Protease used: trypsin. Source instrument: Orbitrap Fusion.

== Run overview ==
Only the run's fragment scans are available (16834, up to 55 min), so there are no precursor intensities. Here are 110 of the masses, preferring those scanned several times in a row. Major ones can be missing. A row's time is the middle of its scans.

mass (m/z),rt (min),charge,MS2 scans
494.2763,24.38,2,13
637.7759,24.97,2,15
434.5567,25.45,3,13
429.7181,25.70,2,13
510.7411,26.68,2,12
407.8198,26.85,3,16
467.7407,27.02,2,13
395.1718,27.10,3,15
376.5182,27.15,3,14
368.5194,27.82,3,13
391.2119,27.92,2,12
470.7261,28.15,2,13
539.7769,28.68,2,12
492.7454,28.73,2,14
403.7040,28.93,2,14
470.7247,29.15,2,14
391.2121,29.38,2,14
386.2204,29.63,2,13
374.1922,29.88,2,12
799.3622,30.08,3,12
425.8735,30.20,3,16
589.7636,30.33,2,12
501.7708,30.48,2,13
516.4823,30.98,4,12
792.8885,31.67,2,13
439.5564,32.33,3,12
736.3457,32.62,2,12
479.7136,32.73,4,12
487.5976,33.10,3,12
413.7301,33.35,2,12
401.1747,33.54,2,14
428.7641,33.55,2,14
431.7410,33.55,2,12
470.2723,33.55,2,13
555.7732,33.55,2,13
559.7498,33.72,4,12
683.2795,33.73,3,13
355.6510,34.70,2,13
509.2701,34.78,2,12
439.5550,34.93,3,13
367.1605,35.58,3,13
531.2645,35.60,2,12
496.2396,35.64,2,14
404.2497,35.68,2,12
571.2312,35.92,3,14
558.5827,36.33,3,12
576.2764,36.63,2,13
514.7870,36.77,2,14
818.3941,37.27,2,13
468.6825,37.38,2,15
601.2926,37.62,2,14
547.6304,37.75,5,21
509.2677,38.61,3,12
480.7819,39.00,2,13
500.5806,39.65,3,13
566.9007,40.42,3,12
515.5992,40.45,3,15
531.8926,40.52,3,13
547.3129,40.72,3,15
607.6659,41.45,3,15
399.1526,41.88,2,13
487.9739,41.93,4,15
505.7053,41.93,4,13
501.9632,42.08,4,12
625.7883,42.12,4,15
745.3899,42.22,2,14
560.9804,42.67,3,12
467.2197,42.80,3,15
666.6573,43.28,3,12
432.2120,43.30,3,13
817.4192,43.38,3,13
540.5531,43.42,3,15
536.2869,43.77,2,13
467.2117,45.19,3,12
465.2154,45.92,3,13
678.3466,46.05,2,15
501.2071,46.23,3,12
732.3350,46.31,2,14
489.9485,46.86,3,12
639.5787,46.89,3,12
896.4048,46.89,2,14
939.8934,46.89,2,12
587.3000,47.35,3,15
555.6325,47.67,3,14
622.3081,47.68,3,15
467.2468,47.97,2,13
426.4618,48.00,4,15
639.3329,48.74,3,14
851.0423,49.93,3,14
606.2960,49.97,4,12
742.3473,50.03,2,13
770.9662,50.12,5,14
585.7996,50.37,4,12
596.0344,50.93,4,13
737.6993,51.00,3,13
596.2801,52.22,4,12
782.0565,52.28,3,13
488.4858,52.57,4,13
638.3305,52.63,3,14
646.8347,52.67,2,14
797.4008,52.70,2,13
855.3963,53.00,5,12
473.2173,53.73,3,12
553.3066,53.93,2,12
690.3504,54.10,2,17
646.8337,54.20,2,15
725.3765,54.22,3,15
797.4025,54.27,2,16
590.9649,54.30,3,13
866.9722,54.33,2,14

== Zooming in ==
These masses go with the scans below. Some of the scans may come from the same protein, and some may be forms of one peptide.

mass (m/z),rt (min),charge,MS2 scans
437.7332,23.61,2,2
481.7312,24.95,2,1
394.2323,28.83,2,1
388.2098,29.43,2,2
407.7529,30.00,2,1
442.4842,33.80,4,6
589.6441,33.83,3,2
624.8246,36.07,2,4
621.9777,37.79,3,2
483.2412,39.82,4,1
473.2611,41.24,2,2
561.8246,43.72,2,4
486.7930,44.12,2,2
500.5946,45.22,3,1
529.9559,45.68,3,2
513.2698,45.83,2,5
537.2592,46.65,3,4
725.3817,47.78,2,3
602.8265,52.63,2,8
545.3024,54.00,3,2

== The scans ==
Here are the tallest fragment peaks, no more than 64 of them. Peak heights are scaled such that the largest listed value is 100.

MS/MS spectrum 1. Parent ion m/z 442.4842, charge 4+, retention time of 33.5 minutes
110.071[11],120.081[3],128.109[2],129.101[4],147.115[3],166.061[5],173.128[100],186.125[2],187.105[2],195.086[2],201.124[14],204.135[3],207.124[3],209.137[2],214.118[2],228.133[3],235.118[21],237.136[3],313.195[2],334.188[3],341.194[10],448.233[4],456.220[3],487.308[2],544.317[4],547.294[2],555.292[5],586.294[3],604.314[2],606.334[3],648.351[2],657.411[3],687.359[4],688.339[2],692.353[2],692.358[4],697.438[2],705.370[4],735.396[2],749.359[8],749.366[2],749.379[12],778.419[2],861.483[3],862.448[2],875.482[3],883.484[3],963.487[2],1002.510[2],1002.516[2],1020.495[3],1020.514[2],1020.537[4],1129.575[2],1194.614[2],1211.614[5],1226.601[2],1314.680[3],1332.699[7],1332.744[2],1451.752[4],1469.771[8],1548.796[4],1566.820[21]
Ion assignments: y1 147.115 | y2 204.135 | y3 341.194 | y4 456.220 | y5 555.292 | y6 692.353 | y7 749.366 | y8 862.448 | y9 963.487 | y10 1020.514 | y13 1332.699 | y14 1469.771 | y14^2+ 735.396 | y15 1566.820 | b2 201.124 | b6 648.351 | y2-18 186.125 | y2-17 187.105 | y10-18 1002.510 | y13-18 1314.680 | y14-18 1451.752 | y15-18 1548.796 | b12-18 1194.614 | b14-17^2+ 705.370 | a2 173.128 | int. GH 195.086 | int. PH-28 207.124 | int. VN 214.118 | int. PH 235.118 | int. HV 237.136 | int. PHV 334.188 | int. PHVN 448.233 | immonium H 110.071
Best match: SLPHVNVGTIGHVDHGK (99%)

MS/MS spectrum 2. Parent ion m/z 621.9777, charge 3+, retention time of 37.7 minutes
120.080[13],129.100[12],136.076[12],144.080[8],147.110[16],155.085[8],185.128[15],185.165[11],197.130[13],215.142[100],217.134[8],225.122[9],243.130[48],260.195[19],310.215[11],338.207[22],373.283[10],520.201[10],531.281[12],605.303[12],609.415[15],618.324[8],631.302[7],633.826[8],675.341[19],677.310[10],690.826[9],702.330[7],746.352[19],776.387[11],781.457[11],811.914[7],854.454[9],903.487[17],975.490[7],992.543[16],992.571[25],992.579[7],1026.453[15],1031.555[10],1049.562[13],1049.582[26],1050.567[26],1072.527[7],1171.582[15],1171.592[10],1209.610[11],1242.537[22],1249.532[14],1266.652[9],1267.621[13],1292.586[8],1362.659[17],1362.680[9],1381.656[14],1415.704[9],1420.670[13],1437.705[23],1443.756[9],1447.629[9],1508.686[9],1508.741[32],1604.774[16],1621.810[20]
Ion assignments: y1 147.110 | y2 260.195 | y3 373.283 | y5 609.415 | y7 781.457 | y9 992.543 | y10 1049.582 | y11 1209.610 | y11^2+ 605.303 | y12^2+ 633.826 | y13^2+ 690.826 | y14 1437.705 | y15 1508.741 | y16 1621.810 | b2 243.130 | b16 1604.774 | y10-18 1031.555 | y13-18 1362.659 | y14-17 1420.670 | y15-17^2+ 746.352 | b2-18 225.122 | b3-18 338.207 | a2 215.142 | int. IA 185.128
Best match: EIIAGNGC(cam)GPNGDHVLLK (99%)

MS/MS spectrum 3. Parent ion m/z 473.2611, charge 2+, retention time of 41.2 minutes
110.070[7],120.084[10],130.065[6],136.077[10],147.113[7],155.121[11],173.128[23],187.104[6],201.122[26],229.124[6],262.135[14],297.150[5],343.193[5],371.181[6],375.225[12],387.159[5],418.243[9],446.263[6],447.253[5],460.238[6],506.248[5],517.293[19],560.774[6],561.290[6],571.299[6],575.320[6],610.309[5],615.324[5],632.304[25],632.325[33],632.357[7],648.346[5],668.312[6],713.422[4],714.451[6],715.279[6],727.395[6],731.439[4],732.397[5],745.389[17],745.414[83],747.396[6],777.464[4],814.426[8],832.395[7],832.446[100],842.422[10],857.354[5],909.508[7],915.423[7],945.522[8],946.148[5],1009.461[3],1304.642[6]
Ion assignments: y1 147.113 | y2 262.135 | y3 375.225 | y4 446.263 | y5 517.293 | y6 632.325 | y7 745.414 | y8 832.446 | b2 201.122 | b6 571.299 | y7-18 727.395 | y8-18 814.426 | a2 173.128 | precursor 945.522
Best match: LSLDAALDK (99%)

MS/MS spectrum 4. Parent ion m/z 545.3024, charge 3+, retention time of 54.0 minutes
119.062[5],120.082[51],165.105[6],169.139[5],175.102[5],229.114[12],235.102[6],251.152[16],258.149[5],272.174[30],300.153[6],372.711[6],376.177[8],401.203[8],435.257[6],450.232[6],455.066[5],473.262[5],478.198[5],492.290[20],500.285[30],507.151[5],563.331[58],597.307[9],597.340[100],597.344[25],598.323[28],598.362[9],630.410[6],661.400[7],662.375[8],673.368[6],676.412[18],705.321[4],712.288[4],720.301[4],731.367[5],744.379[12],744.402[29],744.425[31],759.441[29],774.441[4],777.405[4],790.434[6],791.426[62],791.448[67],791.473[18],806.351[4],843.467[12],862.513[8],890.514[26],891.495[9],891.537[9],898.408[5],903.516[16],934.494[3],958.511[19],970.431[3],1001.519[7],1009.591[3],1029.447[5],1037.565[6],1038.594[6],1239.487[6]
Ion assignments: y2 272.174 | y4 500.285 | y5 597.340 | y6 744.402 | y6^2+ 372.711 | y7 843.467 | y8 958.511 | b2 251.152 | b5 492.290 | b6 563.331 | b7 676.412 | b8 791.448 | b9 890.514 | b10 1037.565 | y11-18^2+ 598.323 | a9 862.513 | a10 1009.591 | immonium F 120.082
Best match: HLIGAAIDVFPVEPR (99%)

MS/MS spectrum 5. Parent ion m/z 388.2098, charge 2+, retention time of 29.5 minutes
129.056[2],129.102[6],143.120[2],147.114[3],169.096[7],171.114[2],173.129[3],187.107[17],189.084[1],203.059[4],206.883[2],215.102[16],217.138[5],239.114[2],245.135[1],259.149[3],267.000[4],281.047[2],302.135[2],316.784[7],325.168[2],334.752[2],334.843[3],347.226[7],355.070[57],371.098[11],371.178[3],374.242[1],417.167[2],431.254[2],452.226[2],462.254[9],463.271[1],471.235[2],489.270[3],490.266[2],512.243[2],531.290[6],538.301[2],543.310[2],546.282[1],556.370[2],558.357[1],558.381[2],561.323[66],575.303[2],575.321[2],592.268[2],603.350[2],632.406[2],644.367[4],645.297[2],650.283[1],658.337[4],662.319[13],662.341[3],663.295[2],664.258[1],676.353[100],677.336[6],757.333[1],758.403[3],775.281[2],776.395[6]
Ion assignments: y1 147.114 | y3 347.226 | y4 462.254 | y5 561.323 | y6 676.353 | b2 215.102 | y1-18 129.102 | y5-18 543.310 | y6-18 658.337 | a2 187.107 | int. VDS 302.135
Best match: VDVDSLK (50%) / VDVDSIK (50%)

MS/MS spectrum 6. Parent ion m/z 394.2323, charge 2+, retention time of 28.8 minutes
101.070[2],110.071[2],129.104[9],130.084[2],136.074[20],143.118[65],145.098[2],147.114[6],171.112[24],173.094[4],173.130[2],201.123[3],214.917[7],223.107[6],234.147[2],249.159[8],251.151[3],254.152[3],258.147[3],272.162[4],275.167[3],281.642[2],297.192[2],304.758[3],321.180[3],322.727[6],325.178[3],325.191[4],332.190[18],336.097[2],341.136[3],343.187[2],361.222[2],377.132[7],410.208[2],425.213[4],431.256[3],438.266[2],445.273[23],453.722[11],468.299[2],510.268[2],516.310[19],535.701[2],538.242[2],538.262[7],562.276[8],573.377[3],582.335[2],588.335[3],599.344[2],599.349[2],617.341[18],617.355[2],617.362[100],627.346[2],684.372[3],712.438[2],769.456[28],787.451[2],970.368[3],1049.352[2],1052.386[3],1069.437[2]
Ion assignments: y1 147.114 | y2 275.167 | y3 332.190 | y4 445.273 | y5 516.310 | y6 617.362 | b2 171.112 | b3 272.162 | y1-17 130.084 | y2-17 258.147 | y6-18 599.349 | y7-18 712.438 | b3-18 254.152 | b4-18 325.191 | b5-18 438.266 | a2 143.118 | immonium Q 101.070
Best match: GLTALGQK (95%)

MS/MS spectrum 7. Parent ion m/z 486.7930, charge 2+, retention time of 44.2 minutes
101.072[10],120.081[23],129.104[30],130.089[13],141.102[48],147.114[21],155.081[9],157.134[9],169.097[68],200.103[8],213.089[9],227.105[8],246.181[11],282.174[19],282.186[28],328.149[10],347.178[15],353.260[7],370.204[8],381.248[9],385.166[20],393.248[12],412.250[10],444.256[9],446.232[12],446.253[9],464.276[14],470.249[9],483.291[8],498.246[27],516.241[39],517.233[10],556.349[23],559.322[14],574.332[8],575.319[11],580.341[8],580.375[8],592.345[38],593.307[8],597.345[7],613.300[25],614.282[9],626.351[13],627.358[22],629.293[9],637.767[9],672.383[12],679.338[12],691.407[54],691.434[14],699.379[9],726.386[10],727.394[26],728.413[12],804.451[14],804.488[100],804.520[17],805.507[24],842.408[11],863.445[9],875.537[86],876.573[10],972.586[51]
Ion assignments: y1 147.114 | y2 246.181 | y3 393.248 | y5 592.345 | y6 691.407 | y7 804.488 | y8 875.537 | b2 169.097 | b3 282.186 | b4 381.248 | b6 580.341 | y1-18 129.104 | y5-17 575.319 | a2 141.102 | precursor 972.586 | int. QA 200.103 | immonium Q 101.072 | immonium F 120.081
Best match: PALVQAFVK (99%)

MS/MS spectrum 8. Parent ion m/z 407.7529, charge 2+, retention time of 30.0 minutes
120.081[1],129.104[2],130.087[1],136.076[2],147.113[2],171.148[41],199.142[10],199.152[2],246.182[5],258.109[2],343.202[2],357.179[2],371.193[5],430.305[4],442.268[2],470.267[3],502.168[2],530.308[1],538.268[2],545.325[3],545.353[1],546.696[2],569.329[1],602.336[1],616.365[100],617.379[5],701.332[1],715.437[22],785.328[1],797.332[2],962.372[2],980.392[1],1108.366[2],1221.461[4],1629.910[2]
Ion assignments: y1 147.113 | y2 246.182 | y4 430.305 | y5 545.325 | y6 616.365 | y7 715.437 | b2 199.142 | b6 569.329 | y1-18 129.104 | y1-17 130.087 | a2 171.148 | int. ADA 258.109 | int. VADA 357.179 | int. ADAI 371.193
Best match: VVADAIVK (99%)

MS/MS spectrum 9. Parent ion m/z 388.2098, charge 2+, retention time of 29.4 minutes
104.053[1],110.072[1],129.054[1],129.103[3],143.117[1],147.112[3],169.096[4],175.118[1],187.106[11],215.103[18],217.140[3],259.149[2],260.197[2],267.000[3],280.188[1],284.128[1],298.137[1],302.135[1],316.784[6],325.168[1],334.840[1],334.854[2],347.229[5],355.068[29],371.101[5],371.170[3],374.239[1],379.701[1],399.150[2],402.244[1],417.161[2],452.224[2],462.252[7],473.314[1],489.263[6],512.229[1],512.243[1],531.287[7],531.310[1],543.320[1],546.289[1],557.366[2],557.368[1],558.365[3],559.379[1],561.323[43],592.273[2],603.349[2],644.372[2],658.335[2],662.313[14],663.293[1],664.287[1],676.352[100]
Ion assignments: y1 147.112 | y2 260.197 | y3 347.229 | y4 462.252 | y5 561.323 | y6 676.352 | b2 215.103 | y1-18 129.103 | y5-18 543.320 | y6-18 658.335 | a2 187.106 | precursor-17^2+ 379.701 | int. VDS 302.135 | int. DVDS 417.161
Best match: VDVDSLK (50%) / VDVDSIK (50%)

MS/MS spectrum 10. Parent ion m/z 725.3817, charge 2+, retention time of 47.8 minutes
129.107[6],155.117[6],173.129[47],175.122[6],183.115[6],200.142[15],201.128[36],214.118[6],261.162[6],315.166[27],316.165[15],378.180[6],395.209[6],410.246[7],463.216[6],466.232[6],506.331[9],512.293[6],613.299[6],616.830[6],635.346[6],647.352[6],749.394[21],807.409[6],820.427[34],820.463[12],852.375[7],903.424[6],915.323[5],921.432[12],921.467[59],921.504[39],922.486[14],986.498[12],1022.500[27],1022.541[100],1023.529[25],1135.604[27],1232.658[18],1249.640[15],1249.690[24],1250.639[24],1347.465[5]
Ion assignments: y1 175.122 | y5 635.346 | y6 749.394 | y7 820.427 | y8 921.467 | y9 1022.541 | y10 1135.604 | y11 1249.640 | b3 315.166 | b2-18 183.115 | b4-18 410.246 | a2 173.129 | int. VN 214.118
Best match: TVNLTTANEFIAR (99%)

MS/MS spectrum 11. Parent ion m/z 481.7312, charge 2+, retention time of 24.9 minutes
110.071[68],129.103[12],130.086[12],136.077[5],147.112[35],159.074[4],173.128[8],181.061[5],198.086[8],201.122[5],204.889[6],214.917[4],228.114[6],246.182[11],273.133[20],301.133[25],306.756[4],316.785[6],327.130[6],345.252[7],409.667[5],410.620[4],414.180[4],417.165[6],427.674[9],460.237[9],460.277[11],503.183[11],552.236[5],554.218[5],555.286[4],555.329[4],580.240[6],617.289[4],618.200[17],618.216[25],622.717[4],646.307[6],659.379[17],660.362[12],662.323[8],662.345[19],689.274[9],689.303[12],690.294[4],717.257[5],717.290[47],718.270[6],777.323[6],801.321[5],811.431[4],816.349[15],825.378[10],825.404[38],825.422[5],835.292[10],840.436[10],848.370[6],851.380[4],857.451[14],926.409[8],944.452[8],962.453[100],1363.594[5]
Ion assignments: y1 147.112 | y2 246.182 | y3 345.252 | y4 460.277 | y6 662.345 | y7 825.404 | b2 301.133 | b4 503.183 | b5 618.216 | b6 717.290 | b7 816.349 | y1-18 129.103 | y1-17 130.086 | a2 273.133 | int. SDDV 417.165 | immonium H 110.071 | immonium Y 136.077
Best match: HYSDDVVK (99%)

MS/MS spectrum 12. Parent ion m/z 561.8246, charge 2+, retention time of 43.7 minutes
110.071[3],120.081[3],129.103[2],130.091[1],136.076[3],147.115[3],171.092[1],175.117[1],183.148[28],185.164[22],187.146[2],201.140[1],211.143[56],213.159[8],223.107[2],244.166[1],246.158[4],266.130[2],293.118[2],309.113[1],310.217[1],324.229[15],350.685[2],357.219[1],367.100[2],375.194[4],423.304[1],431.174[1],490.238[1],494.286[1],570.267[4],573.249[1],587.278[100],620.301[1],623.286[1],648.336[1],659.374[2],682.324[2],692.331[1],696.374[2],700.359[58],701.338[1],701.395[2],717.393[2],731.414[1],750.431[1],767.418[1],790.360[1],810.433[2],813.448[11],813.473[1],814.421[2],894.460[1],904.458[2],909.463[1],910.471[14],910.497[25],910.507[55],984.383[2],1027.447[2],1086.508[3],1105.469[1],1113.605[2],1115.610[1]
Ion assignments: y1 175.117 | y2 246.158 | y3 375.194 | y5 587.278 | y6 700.359 | y6^2+ 350.685 | y7 813.448 | y8 910.497 | b2 213.159 | b3 310.217 | b4 423.304 | a2 185.164 | int. PI-28 183.148 | int. PI 211.143 | int. PII 324.229
Best match: IVPIIPDEAR (99%)

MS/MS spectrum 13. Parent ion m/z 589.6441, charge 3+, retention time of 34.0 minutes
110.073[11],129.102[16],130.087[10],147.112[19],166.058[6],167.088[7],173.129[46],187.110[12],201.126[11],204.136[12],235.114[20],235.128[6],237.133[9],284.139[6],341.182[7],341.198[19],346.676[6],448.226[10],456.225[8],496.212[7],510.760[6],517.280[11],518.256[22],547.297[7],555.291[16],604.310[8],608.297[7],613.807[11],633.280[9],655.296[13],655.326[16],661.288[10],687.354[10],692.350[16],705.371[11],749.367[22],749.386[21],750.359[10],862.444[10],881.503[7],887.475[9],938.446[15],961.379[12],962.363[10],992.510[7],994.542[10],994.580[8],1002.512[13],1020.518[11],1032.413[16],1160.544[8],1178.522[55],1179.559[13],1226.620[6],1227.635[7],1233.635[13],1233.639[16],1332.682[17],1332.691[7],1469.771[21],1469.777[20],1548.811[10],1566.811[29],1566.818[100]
The same neutral mass as scan 1, at another charge and at about the same time. The peaks in common include scan 1's y5, y6, y7, y8, y10, y13, y14 and y15.
Ion assignments: y1 147.112 | y2 204.136 | y3 341.198 | y4 456.225 | y5 555.291 | y6 692.350 | y6^2+ 346.676 | y7 749.367 | y8 862.444 | y10 1020.518 | y10^2+ 510.760 | y12 1233.635 | y13 1332.691 | y14 1469.771 | y15 1566.811 | b2 201.126 | y1-18 129.102 | y1-17 130.087 | y2-17 187.110 | y10-18 1002.512 | y15-18 1548.811 | b9-18 887.475 | b14-17^2+ 705.371 | a2 173.129 | int. PHVNV 547.297 | immonium H 110.073
Best match: SLPHVNVGTIGHVDHGK (99%)

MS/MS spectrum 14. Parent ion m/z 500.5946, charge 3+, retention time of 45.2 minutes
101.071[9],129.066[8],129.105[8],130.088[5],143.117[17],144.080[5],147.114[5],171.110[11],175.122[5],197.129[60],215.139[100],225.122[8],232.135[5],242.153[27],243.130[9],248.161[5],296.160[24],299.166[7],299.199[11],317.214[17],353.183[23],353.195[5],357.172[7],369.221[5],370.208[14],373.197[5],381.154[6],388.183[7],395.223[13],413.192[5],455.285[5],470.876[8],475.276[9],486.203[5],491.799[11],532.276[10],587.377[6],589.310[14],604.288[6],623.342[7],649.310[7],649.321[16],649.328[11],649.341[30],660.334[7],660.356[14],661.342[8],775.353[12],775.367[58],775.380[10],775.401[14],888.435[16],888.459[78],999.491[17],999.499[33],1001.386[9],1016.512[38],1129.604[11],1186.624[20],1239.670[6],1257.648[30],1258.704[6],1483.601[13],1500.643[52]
Ion assignments: y1 147.114 | y2 248.161 | y3 395.223 | y5 589.310 | y6 660.356 | y7 775.367 | y7^2+ 388.183 | y8 888.459 | y9 1016.512 | y10 1129.604 | y11 1186.624 | y12 1257.648 | b2 243.130 | y1-17 130.088 | y9-17 999.491 | y12-18 1239.670 | b2-18 225.122 | b3-18 296.160 | b4-18 353.183 | a2 215.139 | int. AG 129.066 | int. AGLQ 370.208 | int. DAGH 381.154 | int. AGHF 413.192 | immonium Q 101.071
Best match: EIAGLQLDAGHFTK (99%)

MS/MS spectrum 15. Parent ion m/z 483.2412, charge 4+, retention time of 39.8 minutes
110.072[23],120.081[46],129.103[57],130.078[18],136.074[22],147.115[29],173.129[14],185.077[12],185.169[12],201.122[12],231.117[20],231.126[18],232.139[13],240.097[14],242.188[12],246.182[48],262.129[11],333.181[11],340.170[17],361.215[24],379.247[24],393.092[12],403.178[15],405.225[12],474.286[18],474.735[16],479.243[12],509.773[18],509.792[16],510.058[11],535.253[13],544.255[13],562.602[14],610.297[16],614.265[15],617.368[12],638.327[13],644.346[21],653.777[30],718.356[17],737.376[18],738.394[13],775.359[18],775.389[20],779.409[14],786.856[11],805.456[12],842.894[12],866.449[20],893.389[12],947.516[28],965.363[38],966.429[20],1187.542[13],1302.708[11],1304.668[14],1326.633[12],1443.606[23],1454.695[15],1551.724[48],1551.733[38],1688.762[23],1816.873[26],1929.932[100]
Ion assignments: no ion series assigned
Best match: no reliable match

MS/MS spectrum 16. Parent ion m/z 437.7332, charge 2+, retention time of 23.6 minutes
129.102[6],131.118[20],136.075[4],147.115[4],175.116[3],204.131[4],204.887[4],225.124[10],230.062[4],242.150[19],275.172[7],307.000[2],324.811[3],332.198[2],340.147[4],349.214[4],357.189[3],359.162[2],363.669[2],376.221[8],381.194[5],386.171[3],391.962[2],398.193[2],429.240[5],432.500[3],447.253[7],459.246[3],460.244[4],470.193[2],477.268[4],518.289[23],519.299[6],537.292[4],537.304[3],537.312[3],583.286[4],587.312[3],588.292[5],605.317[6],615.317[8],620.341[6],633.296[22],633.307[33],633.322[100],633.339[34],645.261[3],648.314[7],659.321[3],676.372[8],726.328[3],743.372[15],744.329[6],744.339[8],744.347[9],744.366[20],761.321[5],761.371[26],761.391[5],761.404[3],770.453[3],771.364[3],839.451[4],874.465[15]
Ion assignments: y1 147.115 | y2 204.131 | y3 275.172 | y4 376.221 | y5 447.253 | y6 518.289 | y7 633.322 | y8 761.371 | y8^2+ 381.194 | b2 242.150 | y1-18 129.102 | y5-18 429.240 | y7-18 615.317 | y8-18 743.372 | y8-17 744.347 | b2-17 225.124 | b3-17 340.147 | precursor 874.465
Best match: LQDAATAGK (99%)

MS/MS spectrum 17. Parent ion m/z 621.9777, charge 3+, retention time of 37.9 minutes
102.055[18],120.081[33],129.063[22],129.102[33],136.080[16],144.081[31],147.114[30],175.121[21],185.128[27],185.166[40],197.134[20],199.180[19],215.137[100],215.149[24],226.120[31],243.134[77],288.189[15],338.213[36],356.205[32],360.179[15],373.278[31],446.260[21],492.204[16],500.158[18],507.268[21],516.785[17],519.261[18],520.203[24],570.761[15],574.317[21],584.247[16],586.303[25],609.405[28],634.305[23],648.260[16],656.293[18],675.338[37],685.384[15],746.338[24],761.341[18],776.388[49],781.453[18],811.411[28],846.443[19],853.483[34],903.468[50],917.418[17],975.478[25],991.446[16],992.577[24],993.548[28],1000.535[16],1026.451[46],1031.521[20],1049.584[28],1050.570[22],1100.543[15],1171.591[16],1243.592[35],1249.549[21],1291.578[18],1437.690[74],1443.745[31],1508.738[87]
The same precursor as scan 2 and at about the same time. Shared peaks include that scan's b2, y1, y3, y5, y7, y10, y14 and y15.
Ion assignments: y1 147.114 | y3 373.278 | y5 609.405 | y7 781.453 | y10 1049.584 | y14 1437.690 | y15 1508.738 | y16^2+ 811.411 | b2 243.134 | b15^2+ 746.338 | y1-18 129.102 | y10-17^2+ 516.785 | b3-18 338.213 | a1 102.055 | a2 215.137
Best match: EIIAGNGC(cam)GPNGDHVLLK (90%)

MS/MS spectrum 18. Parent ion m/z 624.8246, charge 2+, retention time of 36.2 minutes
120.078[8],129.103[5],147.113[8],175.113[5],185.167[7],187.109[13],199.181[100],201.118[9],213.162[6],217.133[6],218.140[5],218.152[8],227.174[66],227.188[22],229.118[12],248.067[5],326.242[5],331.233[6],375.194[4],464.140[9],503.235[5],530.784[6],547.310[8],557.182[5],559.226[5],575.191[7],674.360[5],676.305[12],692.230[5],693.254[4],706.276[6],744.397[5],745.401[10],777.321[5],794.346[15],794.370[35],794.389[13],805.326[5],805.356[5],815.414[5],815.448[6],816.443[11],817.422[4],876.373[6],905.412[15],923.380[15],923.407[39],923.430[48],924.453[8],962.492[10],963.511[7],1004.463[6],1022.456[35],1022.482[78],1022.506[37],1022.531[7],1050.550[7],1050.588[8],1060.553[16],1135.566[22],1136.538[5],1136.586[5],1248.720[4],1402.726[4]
Ion assignments: y1 147.113 | y2 218.152 | y3 331.233 | y5 547.310 | y7 794.370 | y8 923.407 | y9 1022.482 | y10 1135.566 | b2 227.174 | b3 326.242 | y1-18 129.103 | y8-18 905.412 | y9-18 1004.463 | y9-17^2+ 503.235 | a2 199.181 | int. VE 229.118 | int. SC(cam) 248.067 | int. SC(cam)TD 464.140
Best match: ILVESC(cam)TDIAK (99%)

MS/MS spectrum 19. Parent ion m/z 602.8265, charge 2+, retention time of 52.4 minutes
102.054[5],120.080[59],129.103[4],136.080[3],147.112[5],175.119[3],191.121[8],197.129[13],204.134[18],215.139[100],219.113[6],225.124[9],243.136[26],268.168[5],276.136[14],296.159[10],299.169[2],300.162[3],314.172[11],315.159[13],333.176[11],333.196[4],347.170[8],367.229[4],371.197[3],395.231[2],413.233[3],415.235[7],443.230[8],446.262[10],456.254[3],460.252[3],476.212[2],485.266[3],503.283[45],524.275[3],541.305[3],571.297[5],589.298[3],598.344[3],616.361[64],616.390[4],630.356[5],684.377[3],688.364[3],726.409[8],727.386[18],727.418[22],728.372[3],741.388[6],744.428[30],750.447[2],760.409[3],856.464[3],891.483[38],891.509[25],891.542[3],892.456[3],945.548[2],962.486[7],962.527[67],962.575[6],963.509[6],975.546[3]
Ion assignments: y1 147.112 | y2 204.134 | y3 333.176 | y4 446.262 | y5 503.283 | y6 616.361 | y7 744.428 | y8 891.483 | y9 962.527 | b2 243.136 | b3 314.172 | b5 589.298 | y1-18 129.103 | y5-18 485.266 | y7-18 726.409 | y7-17 727.386 | b2-18 225.124 | b3-18 296.159 | b4-18 443.230 | b5-18 571.297 | b6-18 684.377 | b7-18 741.388 | a1 102.054 | a2 215.139 | int. AF 219.113 | int. FQ 276.136 | int. QLG 299.169 | int. AFQ 347.170 | int. LAFQ 460.252 | immonium F 120.080
Best match: ELAFQLGLEGK (99%)

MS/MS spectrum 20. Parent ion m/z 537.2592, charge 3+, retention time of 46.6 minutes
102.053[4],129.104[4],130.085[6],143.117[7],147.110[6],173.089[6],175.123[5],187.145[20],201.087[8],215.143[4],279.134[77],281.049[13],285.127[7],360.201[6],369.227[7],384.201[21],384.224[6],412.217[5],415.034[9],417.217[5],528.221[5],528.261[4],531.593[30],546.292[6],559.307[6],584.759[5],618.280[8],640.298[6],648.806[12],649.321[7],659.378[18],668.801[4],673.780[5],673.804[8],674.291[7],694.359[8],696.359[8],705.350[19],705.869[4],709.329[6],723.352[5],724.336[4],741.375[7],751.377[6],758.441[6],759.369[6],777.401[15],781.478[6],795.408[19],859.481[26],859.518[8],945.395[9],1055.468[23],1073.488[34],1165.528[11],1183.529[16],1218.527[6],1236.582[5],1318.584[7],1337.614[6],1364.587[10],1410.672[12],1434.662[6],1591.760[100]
Ion assignments: y10 1183.529 | y11^2+ 648.806 | y12^2+ 705.350 | b2 201.087 | b12 1364.587 | y1-17 130.085 | y10-18 1165.528 | y11-17^2+ 640.298 | y12-18^2+ 696.359 | b11-18 1218.527 | a1 102.053 | a2 173.089 | precursor-17^3+ 531.593
Best match: EALLESLQEGQQVK + a calcium ion in place of two protons (+37.947 Da) (site open) (30%) / another sequence or form (70%)

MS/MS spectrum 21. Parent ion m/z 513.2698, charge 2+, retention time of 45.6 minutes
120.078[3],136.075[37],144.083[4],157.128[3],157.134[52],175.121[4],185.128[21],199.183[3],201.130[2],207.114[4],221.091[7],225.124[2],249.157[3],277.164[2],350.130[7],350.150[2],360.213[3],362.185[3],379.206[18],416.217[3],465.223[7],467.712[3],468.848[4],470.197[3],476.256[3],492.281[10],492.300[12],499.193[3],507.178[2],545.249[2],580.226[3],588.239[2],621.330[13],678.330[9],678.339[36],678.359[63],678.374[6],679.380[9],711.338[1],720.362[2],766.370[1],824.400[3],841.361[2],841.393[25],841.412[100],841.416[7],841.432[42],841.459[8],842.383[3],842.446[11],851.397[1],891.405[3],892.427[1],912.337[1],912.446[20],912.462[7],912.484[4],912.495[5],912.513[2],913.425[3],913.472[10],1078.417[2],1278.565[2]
Ion assignments: y1 175.121 | y3 379.206 | y4 492.300 | y5 621.330 | y6 678.359 | y7 841.416 | y8 912.462 | b2 185.128 | y3-17 362.185 | y7-17 824.400 | a2 157.134 | immonium F 120.078 | immonium Y 136.075
Best match: LAYGELGFR (99%)

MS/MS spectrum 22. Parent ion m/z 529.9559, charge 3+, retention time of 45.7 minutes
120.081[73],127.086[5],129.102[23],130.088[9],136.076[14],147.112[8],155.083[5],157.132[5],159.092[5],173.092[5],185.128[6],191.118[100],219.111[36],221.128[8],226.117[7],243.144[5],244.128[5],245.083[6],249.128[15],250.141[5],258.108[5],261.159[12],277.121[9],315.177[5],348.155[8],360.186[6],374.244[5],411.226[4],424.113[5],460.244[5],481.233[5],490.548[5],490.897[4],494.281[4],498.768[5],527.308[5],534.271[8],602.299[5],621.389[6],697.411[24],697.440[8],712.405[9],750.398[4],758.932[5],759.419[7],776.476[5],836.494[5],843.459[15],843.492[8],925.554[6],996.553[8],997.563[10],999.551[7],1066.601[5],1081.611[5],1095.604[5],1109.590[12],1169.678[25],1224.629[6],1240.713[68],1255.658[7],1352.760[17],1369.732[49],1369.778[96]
Ion assignments: y1 147.112 | y2 261.159 | y3 374.244 | y4 534.271 | y7 843.492 | y10 1169.678 | y11 1240.713 | y12 1369.778 | y13^2+ 758.932 | b2 219.111 | b3 348.155 | y1-18 129.102 | y1-17 130.088 | y2-18 243.144 | y2-17 244.128 | y12-17 1352.760 | y13-17^2+ 750.398 | a2 191.118 | int. EAG 258.108 | int. FE 277.121 | immonium F 120.081
Best match: AFEAGLRPIVC(cam)INK (99%)

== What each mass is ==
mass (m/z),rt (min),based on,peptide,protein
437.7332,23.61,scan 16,LQDAATAGK,-
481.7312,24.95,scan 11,HYSDDVVK,-
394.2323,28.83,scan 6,GLTALGQK,-
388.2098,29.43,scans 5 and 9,VDVDSLK (I or L uncertain),FN1
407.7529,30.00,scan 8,VVADAIVK,-
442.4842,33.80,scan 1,SLPHVNVGTIGHVDHGK,-
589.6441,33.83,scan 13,SLPHVNVGTIGHVDHGK,-
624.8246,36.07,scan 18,ILVESC(cam)TDIAK,-
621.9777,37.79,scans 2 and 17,EIIAGNGC(cam)GPNGDHVLLK,-
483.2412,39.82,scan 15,unassigned,-
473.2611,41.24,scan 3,LSLDAALDK,-
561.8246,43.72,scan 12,IVPIIPDEAR,-
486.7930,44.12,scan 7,PALVQAFVK,-
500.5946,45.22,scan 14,EIAGLQLDAGHFTK,-
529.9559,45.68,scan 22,AFEAGLRPIVC(cam)INK,-
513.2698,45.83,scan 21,LAYGELGFR,-
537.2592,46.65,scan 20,"EALLESLQEGQQVK and a calcium ion in place of two protons (+37.947 Da), position not fixed by the fragments (only a guess)",-
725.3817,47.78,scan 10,TVNLTTANEFIAR,-
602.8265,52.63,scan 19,ELAFQLGLEGK,-
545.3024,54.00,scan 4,HLIGAAIDVFPVEPR,-